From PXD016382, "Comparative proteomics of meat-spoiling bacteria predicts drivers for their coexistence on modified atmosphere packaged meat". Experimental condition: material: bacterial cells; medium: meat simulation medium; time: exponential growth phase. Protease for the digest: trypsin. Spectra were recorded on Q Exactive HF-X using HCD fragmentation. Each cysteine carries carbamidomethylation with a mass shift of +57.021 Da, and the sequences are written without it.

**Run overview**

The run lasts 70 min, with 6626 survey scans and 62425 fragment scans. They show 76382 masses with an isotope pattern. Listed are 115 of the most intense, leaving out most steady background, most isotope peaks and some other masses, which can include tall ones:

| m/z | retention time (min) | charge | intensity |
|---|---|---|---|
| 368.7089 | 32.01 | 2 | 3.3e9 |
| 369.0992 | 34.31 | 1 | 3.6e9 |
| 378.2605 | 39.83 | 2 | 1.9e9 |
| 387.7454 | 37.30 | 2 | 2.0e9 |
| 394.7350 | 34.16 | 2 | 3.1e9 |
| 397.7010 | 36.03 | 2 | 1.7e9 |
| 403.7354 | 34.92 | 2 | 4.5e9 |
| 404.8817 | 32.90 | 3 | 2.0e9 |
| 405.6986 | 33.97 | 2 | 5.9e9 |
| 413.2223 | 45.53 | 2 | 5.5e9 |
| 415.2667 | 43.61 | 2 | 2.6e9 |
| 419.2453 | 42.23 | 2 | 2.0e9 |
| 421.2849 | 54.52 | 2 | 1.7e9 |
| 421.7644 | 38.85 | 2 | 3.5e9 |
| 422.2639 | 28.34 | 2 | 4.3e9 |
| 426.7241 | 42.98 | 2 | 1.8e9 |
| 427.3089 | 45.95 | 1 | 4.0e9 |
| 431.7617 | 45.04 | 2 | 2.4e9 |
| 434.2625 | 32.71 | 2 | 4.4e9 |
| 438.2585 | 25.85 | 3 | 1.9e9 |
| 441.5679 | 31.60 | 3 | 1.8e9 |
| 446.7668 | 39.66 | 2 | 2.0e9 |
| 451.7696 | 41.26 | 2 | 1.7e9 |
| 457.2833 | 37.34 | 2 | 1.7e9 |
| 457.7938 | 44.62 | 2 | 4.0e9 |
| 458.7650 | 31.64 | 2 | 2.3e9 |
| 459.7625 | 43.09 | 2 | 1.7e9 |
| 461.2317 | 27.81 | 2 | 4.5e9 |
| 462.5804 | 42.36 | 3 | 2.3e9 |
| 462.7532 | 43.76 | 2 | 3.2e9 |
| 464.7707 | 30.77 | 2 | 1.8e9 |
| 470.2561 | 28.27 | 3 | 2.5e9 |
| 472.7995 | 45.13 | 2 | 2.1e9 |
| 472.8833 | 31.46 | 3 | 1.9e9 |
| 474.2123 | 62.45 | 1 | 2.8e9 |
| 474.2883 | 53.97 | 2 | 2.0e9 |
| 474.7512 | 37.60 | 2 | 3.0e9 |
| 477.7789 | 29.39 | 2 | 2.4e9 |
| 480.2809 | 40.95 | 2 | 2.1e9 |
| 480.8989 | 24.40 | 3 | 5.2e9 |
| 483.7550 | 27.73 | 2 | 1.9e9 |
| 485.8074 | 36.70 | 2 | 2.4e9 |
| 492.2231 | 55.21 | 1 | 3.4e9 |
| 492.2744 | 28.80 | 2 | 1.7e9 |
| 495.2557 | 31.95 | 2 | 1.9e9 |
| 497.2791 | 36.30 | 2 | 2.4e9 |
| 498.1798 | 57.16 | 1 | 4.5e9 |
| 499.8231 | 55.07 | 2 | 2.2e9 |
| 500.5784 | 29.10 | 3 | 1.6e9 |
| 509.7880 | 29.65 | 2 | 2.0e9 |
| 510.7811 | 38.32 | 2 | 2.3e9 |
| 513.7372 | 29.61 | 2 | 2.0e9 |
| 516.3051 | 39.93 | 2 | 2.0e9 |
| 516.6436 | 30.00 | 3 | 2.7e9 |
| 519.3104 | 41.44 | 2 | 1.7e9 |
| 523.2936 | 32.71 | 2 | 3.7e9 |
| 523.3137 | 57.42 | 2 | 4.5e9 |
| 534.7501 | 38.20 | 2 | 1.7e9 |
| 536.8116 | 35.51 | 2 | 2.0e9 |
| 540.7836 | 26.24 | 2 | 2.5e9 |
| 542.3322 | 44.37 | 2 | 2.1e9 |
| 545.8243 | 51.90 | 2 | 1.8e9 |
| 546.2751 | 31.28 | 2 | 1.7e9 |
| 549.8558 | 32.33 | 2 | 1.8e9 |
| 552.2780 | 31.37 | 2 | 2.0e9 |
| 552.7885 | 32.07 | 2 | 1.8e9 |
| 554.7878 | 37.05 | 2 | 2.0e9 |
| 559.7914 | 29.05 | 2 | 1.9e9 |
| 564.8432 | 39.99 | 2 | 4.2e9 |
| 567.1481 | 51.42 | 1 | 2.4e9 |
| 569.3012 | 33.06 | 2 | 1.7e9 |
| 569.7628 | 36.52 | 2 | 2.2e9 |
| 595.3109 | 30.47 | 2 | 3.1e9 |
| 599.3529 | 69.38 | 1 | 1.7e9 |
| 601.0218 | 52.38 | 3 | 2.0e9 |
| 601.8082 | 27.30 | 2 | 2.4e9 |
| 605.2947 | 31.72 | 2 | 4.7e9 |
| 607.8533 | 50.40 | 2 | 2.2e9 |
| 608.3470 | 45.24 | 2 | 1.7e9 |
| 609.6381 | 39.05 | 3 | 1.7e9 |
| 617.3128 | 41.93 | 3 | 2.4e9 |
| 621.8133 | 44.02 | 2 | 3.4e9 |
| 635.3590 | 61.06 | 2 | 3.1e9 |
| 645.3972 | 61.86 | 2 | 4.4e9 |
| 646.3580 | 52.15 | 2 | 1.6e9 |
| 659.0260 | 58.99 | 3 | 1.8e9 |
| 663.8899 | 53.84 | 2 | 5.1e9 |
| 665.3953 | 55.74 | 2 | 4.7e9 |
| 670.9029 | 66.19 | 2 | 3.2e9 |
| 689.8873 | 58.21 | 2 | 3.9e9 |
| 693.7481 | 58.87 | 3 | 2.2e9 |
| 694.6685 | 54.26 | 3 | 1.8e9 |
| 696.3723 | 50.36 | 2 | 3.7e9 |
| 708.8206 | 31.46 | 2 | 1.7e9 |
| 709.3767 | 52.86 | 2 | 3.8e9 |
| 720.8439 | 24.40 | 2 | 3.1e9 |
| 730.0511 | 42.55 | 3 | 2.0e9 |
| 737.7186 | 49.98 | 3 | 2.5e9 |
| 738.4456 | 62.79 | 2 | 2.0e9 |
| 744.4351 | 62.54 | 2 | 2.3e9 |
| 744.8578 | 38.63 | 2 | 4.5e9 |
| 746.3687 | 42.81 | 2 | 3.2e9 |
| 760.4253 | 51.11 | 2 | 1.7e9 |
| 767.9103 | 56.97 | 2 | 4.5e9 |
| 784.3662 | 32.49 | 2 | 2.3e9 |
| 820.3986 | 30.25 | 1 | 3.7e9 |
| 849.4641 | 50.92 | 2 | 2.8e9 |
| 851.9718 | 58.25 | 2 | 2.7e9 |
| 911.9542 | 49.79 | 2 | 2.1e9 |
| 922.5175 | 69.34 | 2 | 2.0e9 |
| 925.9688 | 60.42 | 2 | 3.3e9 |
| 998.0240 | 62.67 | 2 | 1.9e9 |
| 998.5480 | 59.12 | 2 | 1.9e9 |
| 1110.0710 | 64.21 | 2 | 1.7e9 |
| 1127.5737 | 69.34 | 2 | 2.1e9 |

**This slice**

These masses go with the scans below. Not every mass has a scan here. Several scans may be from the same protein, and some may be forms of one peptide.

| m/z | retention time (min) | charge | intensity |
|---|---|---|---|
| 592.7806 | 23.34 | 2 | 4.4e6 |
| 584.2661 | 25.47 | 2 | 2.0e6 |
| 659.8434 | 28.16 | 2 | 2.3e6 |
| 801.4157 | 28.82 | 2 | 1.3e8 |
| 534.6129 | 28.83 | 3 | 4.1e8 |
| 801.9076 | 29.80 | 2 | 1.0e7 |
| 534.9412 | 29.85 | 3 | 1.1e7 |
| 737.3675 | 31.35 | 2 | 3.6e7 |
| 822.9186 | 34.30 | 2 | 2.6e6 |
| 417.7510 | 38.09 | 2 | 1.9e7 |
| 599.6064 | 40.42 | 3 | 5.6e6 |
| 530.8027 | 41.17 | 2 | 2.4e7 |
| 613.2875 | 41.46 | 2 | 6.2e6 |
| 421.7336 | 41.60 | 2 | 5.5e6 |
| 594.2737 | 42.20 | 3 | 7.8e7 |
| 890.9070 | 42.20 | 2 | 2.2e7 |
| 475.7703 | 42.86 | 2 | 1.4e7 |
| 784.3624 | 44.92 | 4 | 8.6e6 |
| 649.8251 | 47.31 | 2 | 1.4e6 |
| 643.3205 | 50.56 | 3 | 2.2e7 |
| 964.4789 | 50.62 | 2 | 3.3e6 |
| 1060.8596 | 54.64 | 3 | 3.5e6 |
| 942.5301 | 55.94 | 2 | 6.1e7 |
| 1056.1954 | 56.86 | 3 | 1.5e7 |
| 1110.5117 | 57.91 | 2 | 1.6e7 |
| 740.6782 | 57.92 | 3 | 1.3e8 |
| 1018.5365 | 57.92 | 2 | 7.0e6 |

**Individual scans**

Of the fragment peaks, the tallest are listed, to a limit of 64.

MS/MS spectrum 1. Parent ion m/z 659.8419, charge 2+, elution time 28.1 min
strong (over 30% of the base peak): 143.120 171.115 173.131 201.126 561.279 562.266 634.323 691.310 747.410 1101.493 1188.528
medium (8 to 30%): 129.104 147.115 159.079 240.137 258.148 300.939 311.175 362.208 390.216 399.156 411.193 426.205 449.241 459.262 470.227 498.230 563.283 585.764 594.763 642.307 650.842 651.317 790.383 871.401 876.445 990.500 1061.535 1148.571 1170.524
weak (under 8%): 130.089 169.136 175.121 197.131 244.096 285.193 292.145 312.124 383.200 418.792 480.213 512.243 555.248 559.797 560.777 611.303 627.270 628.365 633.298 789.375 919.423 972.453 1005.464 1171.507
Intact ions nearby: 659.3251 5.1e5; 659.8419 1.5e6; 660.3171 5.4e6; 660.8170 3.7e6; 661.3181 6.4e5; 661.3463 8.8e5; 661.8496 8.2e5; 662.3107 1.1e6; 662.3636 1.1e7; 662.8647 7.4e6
Proposed sequence: VASANELANSSQK
Match probability: 99%
Protein: Peptidoglycan hydrolase (RAK27_15350, A0AAW9KA68)
Ion assignments: 171.12 [b2], 143.12 [a2], 634.32 [y6], 747.41 [y7], 990.50 [y9], 876.45 [y8], 1148.57 [y11], 129.10 [y1-H2O], 563.28 [y5], 258.15 [b3], 1061.54 [y10], 147.12 [y1], 650.84 [parent-H2O^2], 240.14 [b3-H2O], 449.24 [y4], 311.18 [b4-H2O], 362.21 [y3], 426.21 [b5-NH3], 555.25 [b6-NH3], 130.09 [y1-NH3]

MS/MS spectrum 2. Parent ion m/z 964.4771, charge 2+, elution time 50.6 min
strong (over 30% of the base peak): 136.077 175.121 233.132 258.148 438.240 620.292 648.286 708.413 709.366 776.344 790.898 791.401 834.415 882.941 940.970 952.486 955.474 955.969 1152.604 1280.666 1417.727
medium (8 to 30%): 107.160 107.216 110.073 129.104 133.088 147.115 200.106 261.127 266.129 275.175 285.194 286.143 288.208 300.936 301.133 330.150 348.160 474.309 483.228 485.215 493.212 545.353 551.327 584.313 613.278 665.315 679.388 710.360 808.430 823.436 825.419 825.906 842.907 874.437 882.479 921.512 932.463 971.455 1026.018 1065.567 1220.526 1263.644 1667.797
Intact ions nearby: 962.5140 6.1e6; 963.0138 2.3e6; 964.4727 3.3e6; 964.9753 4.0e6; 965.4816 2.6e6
Proposed sequence: YPSYHQSLEDYASVLR
Match probability: 99%
Protein: Peptidoglycan hydrolase (RAK27_15350, A0AAW9KA68)
Ion assignments: 1152.60 [y10], 955.97 [parent-NH3^2], 1280.67 [y11], 709.37 [y12^2], 708.41 [y6], 882.94 [y15^2], 258.15 [internal-ASV], 955.47 [parent-H2O^2], 1417.73 [y12], 648.29 [b5], 175.12 [y1], 776.34 [b6], 136.08 [Imm-Y], 791.40 [y13^2 isotope], 620.29 [a5], 952.49 [y8], 834.42 [y14^2], 790.90 [y13^2], 233.13 [a2], 348.16 [b3], 330.15 [b3-H2O], 1065.57 [y9], 110.07 [Imm-H], 1263.64 [y11-NH3], 261.13 [b2], 823.44 [y7], 301.13 [internal-YH], 266.13 [internal-HQ], 474.31 [y4], 825.91 [y14-NH3^2], 493.21 [b4-H2O], 1220.53 [b10], 288.21 [y2], 545.35 [y5], 874.44 [y15-NH3^2], 613.28 [internal-PSYHQ]

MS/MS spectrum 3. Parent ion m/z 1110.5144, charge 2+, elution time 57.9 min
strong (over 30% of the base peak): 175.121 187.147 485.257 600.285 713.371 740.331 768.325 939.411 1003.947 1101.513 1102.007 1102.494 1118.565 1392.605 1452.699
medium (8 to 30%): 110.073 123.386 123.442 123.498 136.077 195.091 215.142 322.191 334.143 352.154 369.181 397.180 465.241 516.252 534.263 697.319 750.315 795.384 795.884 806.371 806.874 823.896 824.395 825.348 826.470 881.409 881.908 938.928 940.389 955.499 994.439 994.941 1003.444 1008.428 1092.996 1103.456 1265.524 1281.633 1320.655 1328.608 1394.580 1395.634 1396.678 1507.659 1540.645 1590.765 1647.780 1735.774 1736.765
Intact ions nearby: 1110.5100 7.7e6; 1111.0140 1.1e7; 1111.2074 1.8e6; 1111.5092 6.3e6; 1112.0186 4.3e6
Proposed sequence: TLEDDGHGNYYEIIDYFR
Match probability: 99%
Protein: Peptidoglycan hydrolase (RAK27_15350, A0AAW9KA68)
Ion assignments: 485.26 [y3], 1102.01 [parent-NH3^2], 1452.70 [y11], 600.29 [y4], 768.33 [b7], 1101.51 [parent-H2O^2], 175.12 [y1], 713.37 [y5], 740.33 [a7], 187.15 [a2], 1118.57 [y8], 1003.95 [y16^2 isotope], 795.88 [y12^2 isotope], 795.38 [y12^2], 881.91 [y14^2 isotope], 955.50 [y7], 1281.63 [y9], 136.08 [Imm-Y], 215.14 [b2], 1003.44 [y16^2], 1394.58 [b12], 824.40 [y13^2 isotope], 322.19 [y2], 881.41 [y14^2], 938.93 [y15^2], 825.35 [b8], 823.90 [y13^2], 994.94 [y16-H2O^2 isotope], 110.07 [Imm-H], 1736.77 [b15 isotope], 750.32 [b7-H2O], 1507.66 [b13], 195.09 [internal-GH], 1735.77 [b15], 994.44 [y16-H2O^2], 1265.52 [b11]

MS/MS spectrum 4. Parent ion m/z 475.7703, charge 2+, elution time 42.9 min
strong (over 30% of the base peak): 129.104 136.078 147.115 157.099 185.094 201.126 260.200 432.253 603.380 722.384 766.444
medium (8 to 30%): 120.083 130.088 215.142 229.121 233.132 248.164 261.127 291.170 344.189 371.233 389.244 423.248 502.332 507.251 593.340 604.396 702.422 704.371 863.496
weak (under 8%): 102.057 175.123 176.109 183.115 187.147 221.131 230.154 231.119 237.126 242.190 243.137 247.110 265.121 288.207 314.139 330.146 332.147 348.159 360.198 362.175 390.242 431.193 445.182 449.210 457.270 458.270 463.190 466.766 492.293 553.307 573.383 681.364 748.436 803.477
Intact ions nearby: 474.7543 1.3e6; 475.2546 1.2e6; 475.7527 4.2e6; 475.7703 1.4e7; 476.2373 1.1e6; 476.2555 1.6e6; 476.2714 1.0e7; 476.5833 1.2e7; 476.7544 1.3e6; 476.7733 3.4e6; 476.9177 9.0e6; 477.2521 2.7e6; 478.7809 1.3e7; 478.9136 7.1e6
Proposed sequence: SPYTIELK
Match probability: 99%
Protein: Methionine gamma-lyase family protein (RAK27_06220, A0AAW9K4E8)
Ion assignments: 157.10 [a2], 766.44 [y6], 432.25 [y7^2], 136.08 [Imm-Y], 603.38 [y5], 260.20 [y2], 185.09 [b2], 147.12 [y1], 129.10 [y1-H2O], 233.13 [internal-PY-CO], 502.33 [y4], 130.09 [y1-NH3], 423.25 [y7-H2O^2], 389.24 [y3], 371.23 [y3-H2O], 261.13 [internal-PY], 507.25 [internal-YTIE], 215.14 [internal-TI], 863.50 [y7], 265.12 [internal-YT], 243.14 [internal-IE], 748.44 [y6-H2O], 237.13 [internal-YT-CO], 348.16 [b3], 362.18 [internal-PYT], 242.19 [y2-H2O], 187.15 [internal-TI-CO], 102.06 [Imm-E], 457.27 [internal-TIEL], 330.15 [b3-H2O], 449.21 [b4], 466.77 [parent-H2O^2], 431.19 [b4-H2O], 247.11 [internal-YT-H2O]
Looks chimeric with: NEDKLFGAYVSGK/3 at m/z 476.58, with 291.17 [y3], 390.24 [y4], 553.31 [y5], 681.36 [y7]

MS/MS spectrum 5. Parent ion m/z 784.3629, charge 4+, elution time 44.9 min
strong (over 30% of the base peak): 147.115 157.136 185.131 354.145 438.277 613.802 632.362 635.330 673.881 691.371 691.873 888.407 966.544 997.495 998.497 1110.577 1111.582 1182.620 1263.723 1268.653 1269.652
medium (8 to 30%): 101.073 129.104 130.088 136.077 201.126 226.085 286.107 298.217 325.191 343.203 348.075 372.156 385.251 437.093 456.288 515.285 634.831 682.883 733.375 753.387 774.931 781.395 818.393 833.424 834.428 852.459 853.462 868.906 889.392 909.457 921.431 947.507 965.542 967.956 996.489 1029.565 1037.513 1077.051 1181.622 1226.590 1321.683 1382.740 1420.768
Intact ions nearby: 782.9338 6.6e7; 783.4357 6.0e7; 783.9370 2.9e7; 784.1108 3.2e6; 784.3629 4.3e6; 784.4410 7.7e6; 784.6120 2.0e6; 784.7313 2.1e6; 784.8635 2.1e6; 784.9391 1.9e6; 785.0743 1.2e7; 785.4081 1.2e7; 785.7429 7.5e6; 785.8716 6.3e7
Proposed sequence: ENQVSDQHFNPTTGYGYDDFGRDTLEK isolated at M+1
Match probability: 60%
Alternative assignments: something unlisted - 40%
Protein: Methionine gamma-lyase family protein (RAK27_06220, A0AAW9K4E8), if the peptide is right
Ion assignments: 888.41 [y23^3], 354.15 [b3-H2O], 147.12 [y1], 226.09 [b2-H2O], 967.96 [y17^2], 868.91 [y15^2], 136.08 [Imm-Y], 921.43 [y24^3], 101.07 [Imm-Q], 129.10 [y1-H2O], 130.09 [y1-NH3], 947.51 [y8-H2O], 372.16 [b3]

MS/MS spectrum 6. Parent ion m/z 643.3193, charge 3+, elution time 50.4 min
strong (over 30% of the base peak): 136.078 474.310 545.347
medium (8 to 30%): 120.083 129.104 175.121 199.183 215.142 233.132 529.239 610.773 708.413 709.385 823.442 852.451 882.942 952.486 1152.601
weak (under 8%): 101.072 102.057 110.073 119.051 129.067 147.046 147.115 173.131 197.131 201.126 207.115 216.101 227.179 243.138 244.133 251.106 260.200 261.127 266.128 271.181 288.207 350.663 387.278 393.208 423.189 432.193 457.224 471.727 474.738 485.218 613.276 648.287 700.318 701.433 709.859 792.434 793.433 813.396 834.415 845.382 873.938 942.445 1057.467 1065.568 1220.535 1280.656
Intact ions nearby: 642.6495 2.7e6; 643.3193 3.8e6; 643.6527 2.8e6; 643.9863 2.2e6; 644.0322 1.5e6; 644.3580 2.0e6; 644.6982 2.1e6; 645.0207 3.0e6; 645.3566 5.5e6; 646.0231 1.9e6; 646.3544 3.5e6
Same neutral mass as scan 2, in a different charge state and at about the same time. Shared peaks include scan 2's y6, y7, y8, y9, y10, y11, y14^2 and y15^2.
Proposed sequence: YPSYHQSLEDYASVLR
Match probability: 99%
Protein: Peptidoglycan hydrolase (RAK27_15350, A0AAW9KA68)
Ion assignments: 136.08 [Imm-Y], 545.35 [y5], 474.31 [y4], 823.44 [y7], 708.41 [y6], 952.49 [y8], 215.14 [internal-LE-CO], 175.12 [y1], 610.77 [b10^2], 233.13 [a2], 882.94 [y15^2], 1152.60 [y10], 1220.54 [b10], 834.42 [y14^2], 110.07 [Imm-H], 432.19 [b7^2], 1065.57 [y9], 261.13 [b2], 102.06 [Imm-E], 485.22 [internal-PSYH], 251.11 [internal-SY], 387.28 [y3], 288.21 [y2], 423.19 [b7-H2O^2], 700.32 [internal-PSYHQS], 216.10 [internal-QS], 101.07 [Imm-Q], 1280.66 [y11], 243.14 [internal-LE], 201.13 [internal-SL], 173.13 [internal-SL-CO], 271.18 [y2-NH3], 266.13 [internal-HQ], 648.29 [b5], 873.94 [y15-H2O^2]

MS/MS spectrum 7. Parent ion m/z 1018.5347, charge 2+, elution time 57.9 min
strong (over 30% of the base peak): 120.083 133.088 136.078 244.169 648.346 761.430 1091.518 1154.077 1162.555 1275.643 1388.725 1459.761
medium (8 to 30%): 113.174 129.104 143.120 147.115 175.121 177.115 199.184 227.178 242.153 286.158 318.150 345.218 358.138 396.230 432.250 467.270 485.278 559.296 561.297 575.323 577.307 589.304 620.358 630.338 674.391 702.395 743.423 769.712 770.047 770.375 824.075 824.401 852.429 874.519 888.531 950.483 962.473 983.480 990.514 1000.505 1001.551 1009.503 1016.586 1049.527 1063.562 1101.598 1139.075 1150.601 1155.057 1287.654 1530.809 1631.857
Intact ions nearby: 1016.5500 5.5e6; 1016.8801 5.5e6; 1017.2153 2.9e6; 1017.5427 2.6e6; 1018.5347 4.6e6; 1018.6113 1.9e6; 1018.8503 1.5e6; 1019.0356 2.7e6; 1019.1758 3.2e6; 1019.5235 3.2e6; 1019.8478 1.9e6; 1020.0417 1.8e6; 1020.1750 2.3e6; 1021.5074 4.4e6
Proposed sequence: GAIYTAALLAECQIESTPK
Match probability: 99%
Protein: Methionine gamma-lyase family protein (RAK27_06220, A0AAW9K4E8)
Ion assignments: 1162.56 [y10], 136.08 [Imm-Y], 1275.64 [y11], 1091.52 [y9], 244.17 [y2], 648.35 [b7], 1388.73 [y12], 761.43 [b8], 1459.76 [y13], 242.15 [b3], 630.34 [b7-H2O], 962.47 [y8], 561.30 [y5], 743.42 [b8-H2O], 432.25 [y4], 559.30 [b6-H2O], 345.22 [y3], 577.31 [b6], 129.10 [y1-H2O], 1530.81 [y14], 1631.86 [y15], 199.18 [internal-LL-CO], 874.52 [b9], 147.12 [y1], 227.18 [internal-LL]

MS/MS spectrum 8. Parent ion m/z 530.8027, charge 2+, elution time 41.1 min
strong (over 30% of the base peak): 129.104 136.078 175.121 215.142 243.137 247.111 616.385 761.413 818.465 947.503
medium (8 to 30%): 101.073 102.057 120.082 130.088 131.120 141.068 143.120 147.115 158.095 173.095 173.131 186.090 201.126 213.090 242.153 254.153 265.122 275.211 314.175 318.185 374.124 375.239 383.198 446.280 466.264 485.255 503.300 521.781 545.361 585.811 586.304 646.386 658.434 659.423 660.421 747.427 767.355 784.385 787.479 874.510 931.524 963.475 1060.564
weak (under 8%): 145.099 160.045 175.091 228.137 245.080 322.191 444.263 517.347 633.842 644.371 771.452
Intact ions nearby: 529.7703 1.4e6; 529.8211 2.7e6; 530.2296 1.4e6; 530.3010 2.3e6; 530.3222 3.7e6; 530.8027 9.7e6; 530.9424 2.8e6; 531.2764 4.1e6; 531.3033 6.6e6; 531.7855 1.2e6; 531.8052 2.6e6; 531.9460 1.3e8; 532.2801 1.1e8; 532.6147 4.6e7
Proposed sequence: IEAMIQTVR
Match probability: 99%
Protein: Methionine gamma-lyase family protein (RAK27_06220, A0AAW9K4E8)
Ion assignments: 818.47 [y7], 215.14 [a2], 243.14 [b2], 947.50 [y8], 616.39 [y5], 175.12 [y1], 158.10 [y1-NH3], 314.18 [b3], 503.30 [y4], 747.43 [y6], 375.24 [y3], 102.06 [Imm-E], 101.07 [Imm-Q]
Looks chimeric with: NASEIVALSR/2 at m/z 530.30, with 186.09 [b2], 446.28 [y4], 658.43 [y6], 787.48 [y7], 874.51 [y8]

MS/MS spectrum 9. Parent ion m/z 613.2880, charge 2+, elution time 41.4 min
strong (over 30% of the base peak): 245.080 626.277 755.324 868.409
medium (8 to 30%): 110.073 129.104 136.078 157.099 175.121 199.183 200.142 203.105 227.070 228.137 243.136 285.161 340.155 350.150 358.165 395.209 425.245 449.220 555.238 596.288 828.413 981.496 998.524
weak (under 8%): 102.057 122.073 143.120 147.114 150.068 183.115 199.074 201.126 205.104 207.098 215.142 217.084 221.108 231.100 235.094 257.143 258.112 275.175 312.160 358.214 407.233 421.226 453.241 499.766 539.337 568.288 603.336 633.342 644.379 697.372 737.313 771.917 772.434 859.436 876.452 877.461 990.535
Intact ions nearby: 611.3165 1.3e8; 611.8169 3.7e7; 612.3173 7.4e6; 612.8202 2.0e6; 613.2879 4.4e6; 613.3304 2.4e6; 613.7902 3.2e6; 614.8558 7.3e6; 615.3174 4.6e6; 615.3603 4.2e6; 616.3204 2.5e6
Proposed sequence: EDLIEACGYR
Match probability: 99%
Protein: Methionine gamma-lyase family protein (RAK27_06220, A0AAW9K4E8)
Ion assignments: 755.32 [y6], 245.08 [b2], 626.28 [y5], 868.41 [y7], 358.17 [b3], 555.24 [y4], 227.07 [b2-H2O], 981.50 [y8], 136.08 [Imm-Y], 340.16 [b3-H2O], 175.12 [y1], 395.21 [y3], 243.14 [internal-IE], 737.31 [y6-H2O], 217.08 [a2], 215.14 [internal-IE-CO], 453.24 [b4-H2O], 102.06 [a1]
Looks chimeric with: NIGIMAHVDAGK/2 at m/z 613.33, with 147.11 [y1], 228.14 [b2], 275.18 [y3], 285.16 [b3], 697.37 [y7], 828.41 [y8], 998.52 [y10]

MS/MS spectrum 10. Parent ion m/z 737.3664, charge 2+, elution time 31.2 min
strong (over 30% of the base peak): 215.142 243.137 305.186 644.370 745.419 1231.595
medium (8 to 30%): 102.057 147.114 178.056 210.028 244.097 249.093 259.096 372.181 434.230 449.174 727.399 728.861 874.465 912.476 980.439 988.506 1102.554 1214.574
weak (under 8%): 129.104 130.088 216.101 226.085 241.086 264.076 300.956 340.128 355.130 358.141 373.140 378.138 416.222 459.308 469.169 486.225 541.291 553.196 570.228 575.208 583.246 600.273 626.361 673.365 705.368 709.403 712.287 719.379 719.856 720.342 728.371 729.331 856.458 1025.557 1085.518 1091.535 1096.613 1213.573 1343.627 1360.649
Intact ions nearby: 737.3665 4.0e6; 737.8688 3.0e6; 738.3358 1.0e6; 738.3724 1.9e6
Proposed sequence: IEENNETPIEGTK
Match probability: 99%
Protein: Peptidoglycan hydrolase (RAK27_15350, A0AAW9KA68)
Ion assignments: 644.37 [y6], 243.14 [b2], 215.14 [a2], 745.42 [y7], 1231.60 [y11], 305.19 [y3], 434.23 [y4], 1102.55 [y10], 874.47 [y8], 988.51 [y9], 372.18 [b3], 1214.57 [y11-NH3], 147.11 [y1], 259.10 [internal-EE], 102.06 [Imm-E], 244.10 [internal-EN], 1360.65 [y12], 1085.52 [y10-NH3], 416.22 [y4-H2O], 583.25 [b5-NH3], 129.10 [y1-H2O], 856.46 [y8-H2O], 226.09 [internal-EN-H2O], 340.13 [internal-ENN-H2O], 216.10 [internal-EN-CO], 712.29 [b6-NH3], 626.36 [y6-H2O], 358.14 [internal-ENN], 600.27 [b5], 355.13 [internal-EEN-H2O], 486.23 [b4], 130.09 [y1-NH3], 373.14 [internal-EEN], 241.09 [internal-EE-H2O]

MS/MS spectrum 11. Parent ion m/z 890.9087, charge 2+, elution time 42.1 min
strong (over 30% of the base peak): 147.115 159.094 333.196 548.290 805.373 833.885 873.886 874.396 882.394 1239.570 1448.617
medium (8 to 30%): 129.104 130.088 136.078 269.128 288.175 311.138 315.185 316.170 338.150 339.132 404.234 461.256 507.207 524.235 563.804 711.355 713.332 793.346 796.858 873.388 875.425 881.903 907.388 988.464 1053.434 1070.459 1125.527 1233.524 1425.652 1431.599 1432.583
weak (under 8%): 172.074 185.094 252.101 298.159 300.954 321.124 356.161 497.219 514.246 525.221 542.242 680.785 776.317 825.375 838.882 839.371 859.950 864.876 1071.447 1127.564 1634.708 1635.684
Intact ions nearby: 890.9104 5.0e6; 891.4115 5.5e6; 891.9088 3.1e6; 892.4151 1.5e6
Proposed sequence: NGPSWNHNYYSGAWK
Match probability: 99%
Protein: Peptidoglycan hydrolase (RAK27_15350, A0AAW9KA68)
Ion assignments: 882.39 [parent-NH3^2], 159.09 [Imm-W], 333.20 [y2], 147.12 [y1], 805.37 [y13^2], 548.29 [y5], 833.89 [y14^2], 1239.57 [y10], 1448.62 [b13], 1125.53 [y9], 988.46 [y8], 129.10 [y1-H2O], 461.26 [y4], 711.36 [y6], 130.09 [y1-NH3], 269.13 [b3], 793.35 [b7], 881.90 [parent-H2O^2], 907.39 [b8], 1233.52 [b10], 404.23 [y3], 316.17 [y2-NH3], 1070.46 [b9], 136.08 [Imm-Y], 338.15 [b4-H2O], 1431.60 [b13-NH3], 796.86 [y13-NH3^2], 1425.65 [y11], 339.13 [b4-NH3], 1053.43 [b9-NH3], 713.33 [y11^2], 524.24 [b5-H2O], 315.19 [y2-H2O], 172.07 [b2], 825.38 [y14-NH3^2], 514.25 [a5], 776.32 [b7-NH3], 185.09 [internal-PS], 1634.71 [b14], 356.16 [b4], 542.24 [b5], 252.10 [b3-NH3], 680.79 [b12-NH3^2], 525.22 [b5-NH3]

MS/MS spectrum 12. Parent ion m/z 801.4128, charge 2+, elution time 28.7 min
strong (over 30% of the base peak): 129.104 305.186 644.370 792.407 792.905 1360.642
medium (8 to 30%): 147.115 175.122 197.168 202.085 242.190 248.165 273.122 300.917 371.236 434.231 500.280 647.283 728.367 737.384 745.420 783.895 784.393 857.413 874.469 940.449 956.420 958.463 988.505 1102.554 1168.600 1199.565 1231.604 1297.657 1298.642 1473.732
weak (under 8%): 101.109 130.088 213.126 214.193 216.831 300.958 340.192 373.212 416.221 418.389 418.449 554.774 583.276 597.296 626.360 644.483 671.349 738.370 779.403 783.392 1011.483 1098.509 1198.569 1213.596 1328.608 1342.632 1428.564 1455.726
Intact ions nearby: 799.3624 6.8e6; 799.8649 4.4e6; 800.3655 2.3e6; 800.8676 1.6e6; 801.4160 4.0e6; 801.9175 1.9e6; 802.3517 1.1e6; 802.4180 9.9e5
Relative to scan 10, this peptide measures about 128.09 Da heavier. The peaks in common include that scan's y4, y6, y7, y8, y9, y10, y11 and y12. Shifted by that mass: that scan's b2 to 371.24 (b3 here), b3 to 500.28 (b4 here), b5 to 728.37 (b6 here).
Proposed sequence: KIEENNETPIEGTK
Match probability: 99%
Protein: Peptidoglycan hydrolase (RAK27_15350, A0AAW9KA68)
Ion assignments: 129.10 [y1-H2O], 644.37 [y6], 792.91 [parent-NH3^2], 305.19 [y3], 1360.64 [y12], 792.41 [parent-H2O^2], 434.23 [y4], 958.46 [b8], 1102.55 [y10], 745.42 [y7], 147.12 [y1], 1231.60 [y11], 1473.73 [y13], 874.47 [y8], 371.24 [b3], 1297.66 [b11], 242.19 [b2], 988.51 [y9], 1168.60 [b10], 248.17 [y2], 857.41 [b7], 940.45 [b8-H2O], 500.28 [b4], 728.37 [b6], 130.09 [y1-NH3], 101.11 [a1], 416.22 [y4-H2O], 1342.63 [y12-H2O], 1455.73 [b13], 340.19 [internal-PIE], 373.21 [y7^2], 214.19 [a2], 597.30 [b5-NH3], 626.36 [y6-H2O], 1213.60 [y11-H2O]

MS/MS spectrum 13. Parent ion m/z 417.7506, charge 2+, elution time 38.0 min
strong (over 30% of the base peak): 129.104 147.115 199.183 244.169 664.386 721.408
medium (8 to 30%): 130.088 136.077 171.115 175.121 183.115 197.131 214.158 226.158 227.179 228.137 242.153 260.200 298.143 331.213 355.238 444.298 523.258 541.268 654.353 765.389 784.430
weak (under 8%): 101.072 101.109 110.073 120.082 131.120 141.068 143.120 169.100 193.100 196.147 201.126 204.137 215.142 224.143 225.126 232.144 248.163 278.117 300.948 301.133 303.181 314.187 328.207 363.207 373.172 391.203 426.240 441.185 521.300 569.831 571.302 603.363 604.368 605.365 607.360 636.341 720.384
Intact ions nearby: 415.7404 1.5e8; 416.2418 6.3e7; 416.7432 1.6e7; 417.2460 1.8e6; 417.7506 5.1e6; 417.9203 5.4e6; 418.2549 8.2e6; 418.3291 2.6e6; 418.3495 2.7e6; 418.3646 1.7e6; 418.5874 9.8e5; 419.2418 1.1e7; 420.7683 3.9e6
Proposed sequence: IGGYIVGR
Match probability: 99%
Protein: Methionine gamma-lyase family protein (RAK27_06220, A0AAW9K4E8)
Ion assignments: 721.41 [y7], 664.39 [y6], 136.08 [Imm-Y], 444.30 [y4], 171.12 [b2], 331.21 [y3], 175.12 [y1], 228.14 [b3], 143.12 [a2], 363.21 [a4], 607.36 [y5], 391.20 [b4], 232.14 [y2], 278.12 [internal-GGY], 314.19 [y3-NH3], 603.36 [b6]

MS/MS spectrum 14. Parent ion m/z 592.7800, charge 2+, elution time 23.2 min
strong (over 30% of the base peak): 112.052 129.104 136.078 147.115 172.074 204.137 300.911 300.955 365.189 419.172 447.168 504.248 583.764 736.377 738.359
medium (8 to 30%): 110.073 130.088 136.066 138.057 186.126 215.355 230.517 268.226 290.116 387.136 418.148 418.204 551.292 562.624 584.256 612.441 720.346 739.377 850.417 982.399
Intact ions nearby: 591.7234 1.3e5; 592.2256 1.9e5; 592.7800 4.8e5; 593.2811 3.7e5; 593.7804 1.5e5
Proposed sequence: GNYNGQSVAM[+15.9949]K
Match probability: 99%
Protein: Peptidoglycan hydrolase (RAK27_15350, A0AAW9KA68)
Ion assignments: 136.08 [Imm-Y], 129.10 [y1-H2O], 172.07 [b2], 736.38 [y7], 365.19 [y3], 147.12 [y1], 850.42 [y8], 551.29 [y5], 130.09 [y1-NH3]

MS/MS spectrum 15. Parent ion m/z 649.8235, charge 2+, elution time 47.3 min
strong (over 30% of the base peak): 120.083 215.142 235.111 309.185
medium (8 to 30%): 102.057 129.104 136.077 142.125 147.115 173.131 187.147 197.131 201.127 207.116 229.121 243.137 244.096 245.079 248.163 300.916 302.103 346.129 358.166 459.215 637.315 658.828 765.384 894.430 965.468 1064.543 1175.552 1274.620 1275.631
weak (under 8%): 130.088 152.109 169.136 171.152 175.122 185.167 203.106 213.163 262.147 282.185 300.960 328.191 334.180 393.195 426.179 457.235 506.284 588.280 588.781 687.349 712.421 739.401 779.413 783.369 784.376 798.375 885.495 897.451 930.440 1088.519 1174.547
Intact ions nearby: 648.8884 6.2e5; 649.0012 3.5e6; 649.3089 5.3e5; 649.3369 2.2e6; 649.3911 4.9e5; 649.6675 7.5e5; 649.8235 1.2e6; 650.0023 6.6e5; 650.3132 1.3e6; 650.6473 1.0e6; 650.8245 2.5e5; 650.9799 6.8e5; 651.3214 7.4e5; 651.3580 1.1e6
Proposed sequence: YAVAEQMLMSR
Match probability: 99%
Protein: Peptidoglycan hydrolase (RAK27_15350, A0AAW9KA68)
Ion assignments: 235.11 [b2], 965.47 [y8], 136.08 [Imm-Y], 207.12 [a2], 894.43 [y7], 637.32 [y5], 765.38 [y6], 1064.54 [y9], 102.06 [Imm-E], 506.28 [y4], 334.18 [b3], 175.12 [y1], 393.20 [y3]

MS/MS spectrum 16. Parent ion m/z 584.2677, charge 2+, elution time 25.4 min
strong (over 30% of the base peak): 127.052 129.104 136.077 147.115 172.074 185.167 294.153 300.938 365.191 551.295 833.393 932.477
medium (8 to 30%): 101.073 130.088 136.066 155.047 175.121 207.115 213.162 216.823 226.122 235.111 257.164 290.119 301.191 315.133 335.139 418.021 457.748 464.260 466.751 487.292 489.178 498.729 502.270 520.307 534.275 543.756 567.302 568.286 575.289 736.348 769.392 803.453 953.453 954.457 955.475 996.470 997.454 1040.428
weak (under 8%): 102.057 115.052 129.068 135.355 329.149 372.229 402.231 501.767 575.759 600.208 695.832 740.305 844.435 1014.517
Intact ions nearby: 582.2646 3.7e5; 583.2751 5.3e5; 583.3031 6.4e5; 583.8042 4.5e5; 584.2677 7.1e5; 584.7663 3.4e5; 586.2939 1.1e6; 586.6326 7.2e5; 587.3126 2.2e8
Proposed sequence: GNYN[-17.0265]GQSVAM[+15.9949]K
Match probability: 45%
Alternative assignments: GNYNGQ[-17.0265]SVAM[+15.9949]K - 25%; something unlisted - 30%
Protein: Peptidoglycan hydrolase (RAK27_15350, A0AAW9KA68), if the peptide is right
Ion assignments under the best match: 136.08 [Imm-Y], 129.10 [y1-H2O], 172.07 [b2], 365.19 [y3], 147.12 [y1], 294.15 [y2], 551.30 [y5], 833.39 [y8], 996.47 [y9], 155.05 [b2-NH3], 464.26 [y4], 301.19 [y3-CH4SO], 130.09 [y1-NH3], 769.39 [y8-CH4SO], 489.18 [b5], 498.73 [y9^2], 487.29 [y5-CH4SO], 335.14 [b3], 101.07 [Imm-Q], 600.21 [b6-NH3], 575.76 [parent-NH3^2]

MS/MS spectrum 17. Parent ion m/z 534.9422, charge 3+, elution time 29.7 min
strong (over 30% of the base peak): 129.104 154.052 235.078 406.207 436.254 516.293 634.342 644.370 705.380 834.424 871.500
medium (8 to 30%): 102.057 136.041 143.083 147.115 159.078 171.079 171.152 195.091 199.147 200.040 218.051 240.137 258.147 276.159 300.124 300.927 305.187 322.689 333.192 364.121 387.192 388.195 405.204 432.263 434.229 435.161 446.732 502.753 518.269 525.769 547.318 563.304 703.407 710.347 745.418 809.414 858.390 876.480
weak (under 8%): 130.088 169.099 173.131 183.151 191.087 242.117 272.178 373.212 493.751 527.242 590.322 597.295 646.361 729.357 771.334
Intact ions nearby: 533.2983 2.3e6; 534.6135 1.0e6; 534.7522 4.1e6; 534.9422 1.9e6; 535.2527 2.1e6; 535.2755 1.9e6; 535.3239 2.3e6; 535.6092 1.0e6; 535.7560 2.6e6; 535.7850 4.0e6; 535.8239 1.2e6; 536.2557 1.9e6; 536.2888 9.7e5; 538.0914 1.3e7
Proposed sequence: KIEENN[+0.9840]ETPIEGTK
Match probability: 45%
Alternative assignments: KIEEN[+0.9840]NETPIEGTK - 40%
Protein: Peptidoglycan hydrolase (RAK27_15350, A0AAW9KA68)
Ion assignments under the best match: 644.37 [y6], 129.10 [y1-H2O], 147.12 [y1], 322.69 [y6^2], 745.42 [y7], 102.06 [Imm-E], 434.23 [y4], 547.32 [y5], 305.19 [y3], 858.39 [b7], 130.09 [y1-NH3], 729.36 [b6], 597.30 [b5-NH3], 373.21 [y7^2]

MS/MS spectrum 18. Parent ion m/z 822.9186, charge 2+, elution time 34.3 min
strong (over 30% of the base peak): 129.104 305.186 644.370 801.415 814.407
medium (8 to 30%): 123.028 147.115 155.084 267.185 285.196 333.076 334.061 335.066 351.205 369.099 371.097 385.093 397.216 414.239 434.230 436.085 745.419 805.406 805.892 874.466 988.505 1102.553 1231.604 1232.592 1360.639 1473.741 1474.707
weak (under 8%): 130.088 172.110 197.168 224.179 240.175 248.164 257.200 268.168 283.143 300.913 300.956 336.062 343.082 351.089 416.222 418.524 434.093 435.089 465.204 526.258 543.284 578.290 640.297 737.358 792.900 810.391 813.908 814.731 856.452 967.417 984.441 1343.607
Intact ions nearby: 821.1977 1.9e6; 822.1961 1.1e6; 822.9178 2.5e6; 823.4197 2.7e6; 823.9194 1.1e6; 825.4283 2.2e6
Against scan 12, this peptide measures about 43.01 Da heavier. The peaks in common include that scan's y4, y6, y7, y8, y9, y10, y11 and y12. Shifted by that mass: scan 12's b2 to 285.20, b3 to 414.24, b4 to 543.28.
Proposed sequence: [+43.0058]-KIEENNETPIEGTK
Match probability: 90%
Protein: Peptidoglycan hydrolase (RAK27_15350, A0AAW9KA68)
Ion assignments: 814.41 [parent-NH3^2], 644.37 [y6], 129.10 [y1-H2O], 305.19 [y3], 434.23 [y4], 745.42 [y7], 1360.64 [y12], 1231.60 [y11], 1102.55 [y10], 285.20 [b2], 147.12 [y1], 988.51 [y9], 874.47 [y8], 267.19 [b2-H2O], 414.24 [b3], 397.22 [b3-NH3], 248.16 [y2], 172.11 [b1], 257.20 [a2], 984.44 [b8-NH3], 813.91 [parent-H2O^2], 640.30 [b5-NH3], 526.26 [b4-NH3], 543.28 [b4], 416.22 [y4-H2O], 1343.61 [y12-NH3], 856.45 [y8-H2O], 130.09 [y1-NH3], 268.17 [b2-NH3]

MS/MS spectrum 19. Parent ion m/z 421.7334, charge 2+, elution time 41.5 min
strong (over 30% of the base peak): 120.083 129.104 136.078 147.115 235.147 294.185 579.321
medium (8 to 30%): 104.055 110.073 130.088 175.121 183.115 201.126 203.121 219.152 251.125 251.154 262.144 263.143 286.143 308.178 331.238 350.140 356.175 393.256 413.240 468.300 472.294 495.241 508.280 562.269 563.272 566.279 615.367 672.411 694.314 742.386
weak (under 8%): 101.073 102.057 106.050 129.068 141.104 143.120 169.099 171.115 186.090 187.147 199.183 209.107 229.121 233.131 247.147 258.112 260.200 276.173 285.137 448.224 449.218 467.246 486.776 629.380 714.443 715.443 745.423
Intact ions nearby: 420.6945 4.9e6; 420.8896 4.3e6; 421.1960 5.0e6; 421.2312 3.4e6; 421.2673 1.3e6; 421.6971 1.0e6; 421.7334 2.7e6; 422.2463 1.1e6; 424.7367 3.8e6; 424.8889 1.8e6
Proposed sequence: VYADVFK isolated at M+1
Match probability: 99%
Protein: Methionine gamma-lyase family protein (RAK27_06220, A0AAW9K4E8)
Ion assignments: 120.08 [Imm-F], 136.08 [Imm-Y], 147.12 [y1], 235.15 [a2], 579.32 [y5], 129.10 [y1-H2O], 294.19 [y2], 742.39 [y6], 130.09 [y1-NH3], 286.14 [internal-ADV], 219.15 [internal-VF-CO], 393.26 [y3], 350.14 [internal-YAD], 263.14 [b2], 508.28 [y4], 276.17 [y2-H2O], 247.15 [internal-VF]

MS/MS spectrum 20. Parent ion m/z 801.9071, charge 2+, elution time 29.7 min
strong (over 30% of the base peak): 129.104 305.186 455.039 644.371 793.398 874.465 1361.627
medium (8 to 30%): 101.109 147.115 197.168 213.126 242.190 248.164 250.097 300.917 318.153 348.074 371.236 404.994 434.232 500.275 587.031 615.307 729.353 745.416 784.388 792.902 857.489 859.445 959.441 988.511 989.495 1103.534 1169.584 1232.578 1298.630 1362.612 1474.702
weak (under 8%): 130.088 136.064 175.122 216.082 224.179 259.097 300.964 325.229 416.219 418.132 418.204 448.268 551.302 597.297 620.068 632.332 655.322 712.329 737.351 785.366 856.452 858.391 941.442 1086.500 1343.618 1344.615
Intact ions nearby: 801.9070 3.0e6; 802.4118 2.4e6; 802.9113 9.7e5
Against scan 12, this peptide measures about 0.99 Da heavier. Recurring here: that scan's y1, y2, y3, y4, y6, y7, y8 and y9. Shifted by that mass: scan 12's b6 to 729.35, b7 to 858.39, b8 to 959.44, b10 to 1169.58, b11 to 1298.63.
Proposed sequence: KIEEN[+0.9840]NETPIEGTK
Match probability: 65%
Alternative assignments: KIEENN[+0.9840]ETPIEGTK - 35%
Protein: Peptidoglycan hydrolase (RAK27_15350, A0AAW9KA68)
Ion assignments under the best match: 129.10 [y1-H2O], 793.40 [parent-NH3^2], 305.19 [y3], 1361.63 [y12], 644.37 [y6], 874.47 [y8], 792.90 [parent-H2O^2], 434.23 [y4], 1103.53 [y10], 729.35 [b6], 745.42 [y7], 1232.58 [y11], 988.51 [y9], 959.44 [b8], 242.19 [b2], 371.24 [b3], 147.12 [y1], 1474.70 [y13], 500.28 [b4], 615.31 [b5], 1169.58 [b10], 101.11 [a1], 1298.63 [b11], 248.16 [y2], 597.30 [b5-H2O], 416.22 [y4-H2O], 130.09 [y1-NH3], 941.44 [b8-H2O], 224.18 [b2-H2O], 858.39 [b7], 259.10 [internal-EE], 1086.50 [y10-NH3], 1344.62 [y12-NH3], 856.45 [y8-H2O], 712.33 [b6-NH3], 1343.62 [y12-H2O]

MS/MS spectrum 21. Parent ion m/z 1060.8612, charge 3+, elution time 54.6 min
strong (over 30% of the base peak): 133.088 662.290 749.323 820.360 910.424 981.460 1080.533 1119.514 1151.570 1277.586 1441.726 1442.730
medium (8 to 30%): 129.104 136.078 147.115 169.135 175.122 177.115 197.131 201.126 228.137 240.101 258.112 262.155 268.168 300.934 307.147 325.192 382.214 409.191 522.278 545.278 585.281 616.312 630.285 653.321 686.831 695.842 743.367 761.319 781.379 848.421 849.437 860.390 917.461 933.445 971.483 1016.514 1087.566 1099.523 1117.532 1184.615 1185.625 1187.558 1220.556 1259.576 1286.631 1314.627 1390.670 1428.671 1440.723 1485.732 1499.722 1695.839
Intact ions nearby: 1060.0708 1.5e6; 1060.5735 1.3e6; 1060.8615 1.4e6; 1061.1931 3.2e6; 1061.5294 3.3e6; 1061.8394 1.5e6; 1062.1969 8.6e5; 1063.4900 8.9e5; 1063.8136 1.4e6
Proposed sequence: EEVKEQDISEVQAPVANYAVAEQMLM[+15.9949]SR
Match probability: 99%
Protein: Peptidoglycan hydrolase (RAK27_15350, A0AAW9KA68)
Ion assignments: 981.46 [y8], 1151.57 [y10], 1080.53 [y9], 910.42 [y7], 848.42 [y15^2], 743.37 [b6], 1485.73 [b13], 1695.84 [y15], 262.16 [y2], 781.38 [y6], 268.17 [internal-APV], 382.21 [internal-PVAN], 917.46 [y8-CH4SO], 971.48 [b8], 522.28 [y4], 409.19 [y3], 653.32 [y5], 1286.63 [b11], 1187.56 [b10], 1428.67 [y12], 136.08 [Imm-Y], 545.28 [internal-PVANY], 1314.63 [y11], 585.28 [b10-H2O^2], 1499.72 [y13], 175.12 [y1], 1087.57 [y10-CH4SO]

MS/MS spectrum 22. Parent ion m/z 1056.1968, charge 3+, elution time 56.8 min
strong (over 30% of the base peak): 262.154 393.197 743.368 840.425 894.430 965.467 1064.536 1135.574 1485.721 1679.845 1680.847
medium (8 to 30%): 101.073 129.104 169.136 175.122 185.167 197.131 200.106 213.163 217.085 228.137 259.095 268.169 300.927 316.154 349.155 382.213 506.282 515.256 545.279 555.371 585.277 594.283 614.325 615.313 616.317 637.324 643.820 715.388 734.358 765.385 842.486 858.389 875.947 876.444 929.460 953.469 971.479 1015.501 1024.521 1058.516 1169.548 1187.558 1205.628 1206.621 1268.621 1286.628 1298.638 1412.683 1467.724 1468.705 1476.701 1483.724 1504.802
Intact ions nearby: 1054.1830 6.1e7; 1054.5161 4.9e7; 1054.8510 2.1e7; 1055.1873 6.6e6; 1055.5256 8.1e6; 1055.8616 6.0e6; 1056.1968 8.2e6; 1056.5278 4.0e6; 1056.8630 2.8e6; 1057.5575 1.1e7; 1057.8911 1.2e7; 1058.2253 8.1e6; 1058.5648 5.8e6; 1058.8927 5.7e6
Proposed sequence: EEVKEQDISEVQAPVANYAVAEQMLMSR isolated at M+2
Match probability: 99%
Protein: Peptidoglycan hydrolase (RAK27_15350, A0AAW9KA68)
Ion assignments: 965.47 [y8], 1135.57 [y10], 1064.54 [y9], 1680.85 [y15 isotope], 894.43 [y7], 1679.85 [y15], 840.43 [y15^2], 393.20 [y3], 1485.72 [b13], 743.37 [b6], 262.15 [y2], 1412.68 [y12], 765.39 [y6], 169.14 [internal-PV-CO], 382.21 [internal-PVAN], 268.17 [internal-APV], 1298.64 [y11], 1483.72 [y13], 197.13 [internal-PV], 971.48 [b8], 1286.63 [b11], 1187.56 [b10], 228.14 [internal-VQ], 506.28 [y4], 545.28 [internal-PVANY], 616.32 [internal-PVANYA], 637.32 [y5], 594.28 [b10^2], 876.44 [y16^2 isotope], 217.09 [internal-SE], 259.10 [b2], 175.12 [y1], 585.28 [b10-H2O^2], 858.39 [b7], 953.47 [b8-H2O], 349.16 [internal-ANY], 1058.52 [b9], 101.07 [Imm-Q], 1468.71 [b13-NH3], 316.15 [internal-DIS], 1467.72 [b13-H2O], 1268.62 [b11-H2O], 1169.55 [b10-H2O], 1015.50 [b18^2], 875.95 [y16^2], 200.11 [internal-QA], 734.36 [b13-H2O^2], 643.82 [b11^2]

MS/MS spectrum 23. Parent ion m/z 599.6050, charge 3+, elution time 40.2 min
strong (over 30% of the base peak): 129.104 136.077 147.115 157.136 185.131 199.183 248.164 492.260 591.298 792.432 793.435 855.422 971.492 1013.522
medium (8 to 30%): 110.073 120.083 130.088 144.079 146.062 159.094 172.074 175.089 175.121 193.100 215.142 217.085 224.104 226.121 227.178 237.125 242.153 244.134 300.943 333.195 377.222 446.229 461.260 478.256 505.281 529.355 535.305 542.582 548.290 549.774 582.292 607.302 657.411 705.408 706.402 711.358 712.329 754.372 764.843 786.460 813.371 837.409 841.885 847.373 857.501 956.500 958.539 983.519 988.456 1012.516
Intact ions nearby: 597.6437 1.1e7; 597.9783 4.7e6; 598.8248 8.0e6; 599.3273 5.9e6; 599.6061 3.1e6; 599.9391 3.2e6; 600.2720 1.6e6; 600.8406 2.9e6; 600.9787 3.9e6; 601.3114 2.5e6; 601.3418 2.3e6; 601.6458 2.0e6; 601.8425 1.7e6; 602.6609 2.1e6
Against scan 11, this peptide measures about 15.99 Da heavier. Recurring here: scan 11's b2, y1, y2, y4, y5, y6 and y8. Moved by the same mass, divided by the ion's charge: scan 11's y13^2 to 813.37, y14^2 to 841.89.
Proposed sequence: NGPSW[+15.9949]NHNYYSGAWK
Match probability: 70%
Alternative assignments: something unlisted - 30%
Protein: Peptidoglycan hydrolase (RAK27_15350, A0AAW9KA68), if the peptide is right
Ion assignments: 129.10 [y1-H2O], 136.08 [Imm-Y], 147.12 [y1], 159.09 [Imm-W], 333.20 [y2], 130.09 [y1-NH3], 548.29 [y5], 764.84 [y12^2], 110.07 [Imm-H], 711.36 [y6], 813.37 [y13^2], 172.07 [b2], 144.08 [a2], 542.58 [y13^3], 988.46 [y8], 461.26 [y4], 841.89 [y14^2]

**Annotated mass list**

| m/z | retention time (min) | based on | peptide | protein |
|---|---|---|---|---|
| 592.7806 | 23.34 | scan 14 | GNYNGQSVAM[+15.9949]K | Peptidoglycan hydrolase (A0AAW9KA68) |
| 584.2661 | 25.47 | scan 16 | GNYN[-17.0265]GQSVAM[+15.9949]K (only a guess) | Peptidoglycan hydrolase (A0AAW9KA68), if the peptide is right |
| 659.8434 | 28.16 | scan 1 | VASANELANSSQK | Peptidoglycan hydrolase (A0AAW9KA68) |
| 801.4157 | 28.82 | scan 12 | KIEENNETPIEGTK | Peptidoglycan hydrolase (A0AAW9KA68) |
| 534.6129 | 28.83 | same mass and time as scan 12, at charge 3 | KIEENNETPIEGTK | Peptidoglycan hydrolase (A0AAW9KA68) |
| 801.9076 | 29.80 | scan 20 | KIEEN[+0.9840]NETPIEGTK (site uncertain) | Peptidoglycan hydrolase (A0AAW9KA68) |
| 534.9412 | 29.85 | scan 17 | KIEENN[+0.9840]ETPIEGTK (uncertain) | Peptidoglycan hydrolase (A0AAW9KA68) |
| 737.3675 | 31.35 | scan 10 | IEENNETPIEGTK | Peptidoglycan hydrolase (A0AAW9KA68) |
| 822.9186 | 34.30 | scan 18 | [+43.0058]-KIEENNETPIEGTK | Peptidoglycan hydrolase (A0AAW9KA68) |
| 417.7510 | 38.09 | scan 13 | IGGYIVGR | Methionine gamma-lyase family protein (A0AAW9K4E8) |
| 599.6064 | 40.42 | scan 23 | NGPSW[+15.9949]NHNYYSGAWK (uncertain) | Peptidoglycan hydrolase (A0AAW9KA68), if the peptide is right |
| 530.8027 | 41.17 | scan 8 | IEAMIQTVR | Methionine gamma-lyase family protein (A0AAW9K4E8) |
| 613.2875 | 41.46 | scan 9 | EDLIEACGYR | Methionine gamma-lyase family protein (A0AAW9K4E8) |
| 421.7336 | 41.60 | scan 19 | VYADVFK isolated at M+1 | Methionine gamma-lyase family protein (A0AAW9K4E8) |
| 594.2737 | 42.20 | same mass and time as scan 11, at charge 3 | NGPSWNHNYYSGAWK | Peptidoglycan hydrolase (A0AAW9KA68) |
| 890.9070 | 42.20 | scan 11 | NGPSWNHNYYSGAWK | Peptidoglycan hydrolase (A0AAW9KA68) |
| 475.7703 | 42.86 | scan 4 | SPYTIELK | Methionine gamma-lyase family protein (A0AAW9K4E8) |
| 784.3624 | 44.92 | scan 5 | ENQVSDQHFNPTTGYGYDDFGRDTLEK isolated at M+1 (uncertain) | Methionine gamma-lyase family protein (A0AAW9K4E8), if the peptide is right |
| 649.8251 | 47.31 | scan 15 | YAVAEQMLMSR | Peptidoglycan hydrolase (A0AAW9KA68) |
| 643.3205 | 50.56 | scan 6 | YPSYHQSLEDYASVLR | Peptidoglycan hydrolase (A0AAW9KA68) |
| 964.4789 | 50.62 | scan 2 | YPSYHQSLEDYASVLR | Peptidoglycan hydrolase (A0AAW9KA68) |
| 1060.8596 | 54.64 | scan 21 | EEVKEQDISEVQAPVANYAVAEQMLM[+15.9949]SR | Peptidoglycan hydrolase (A0AAW9KA68) |
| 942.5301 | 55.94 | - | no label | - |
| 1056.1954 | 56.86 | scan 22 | EEVKEQDISEVQAPVANYAVAEQMLMSR isolated at M+2 | Peptidoglycan hydrolase (A0AAW9KA68) |
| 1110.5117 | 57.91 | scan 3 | TLEDDGHGNYYEIIDYFR | Peptidoglycan hydrolase (A0AAW9KA68) |
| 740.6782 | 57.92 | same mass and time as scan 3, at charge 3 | TLEDDGHGNYYEIIDYFR | Peptidoglycan hydrolase (A0AAW9KA68) |
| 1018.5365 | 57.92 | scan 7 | GAIYTAALLAECQIESTPK | Methionine gamma-lyase family protein (A0AAW9K4E8) |

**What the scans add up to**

- Scans 1, 2, 3, 6, 10, 11, 12, 14, 15, 17, 18, 20, 21 and 22: 9 peptides of Peptidoglycan hydrolase (RAK27_15350, A0AAW9KA68). These scans cover residues 52-78, 135-162, 219-247 and 249-279 of its 809 residues. Scans 16 and 23 may belong here too.
- Scans 4, 7, 8, 9, 13 and 19: 6 peptides of Methionine gamma-lyase family protein (RAK27_06220, A0AAW9K4E8). These scans cover residues 5-12, 73-79, 188-196, 242-259 and 296-314 of its 416 residues. Scan 5 may belong here too.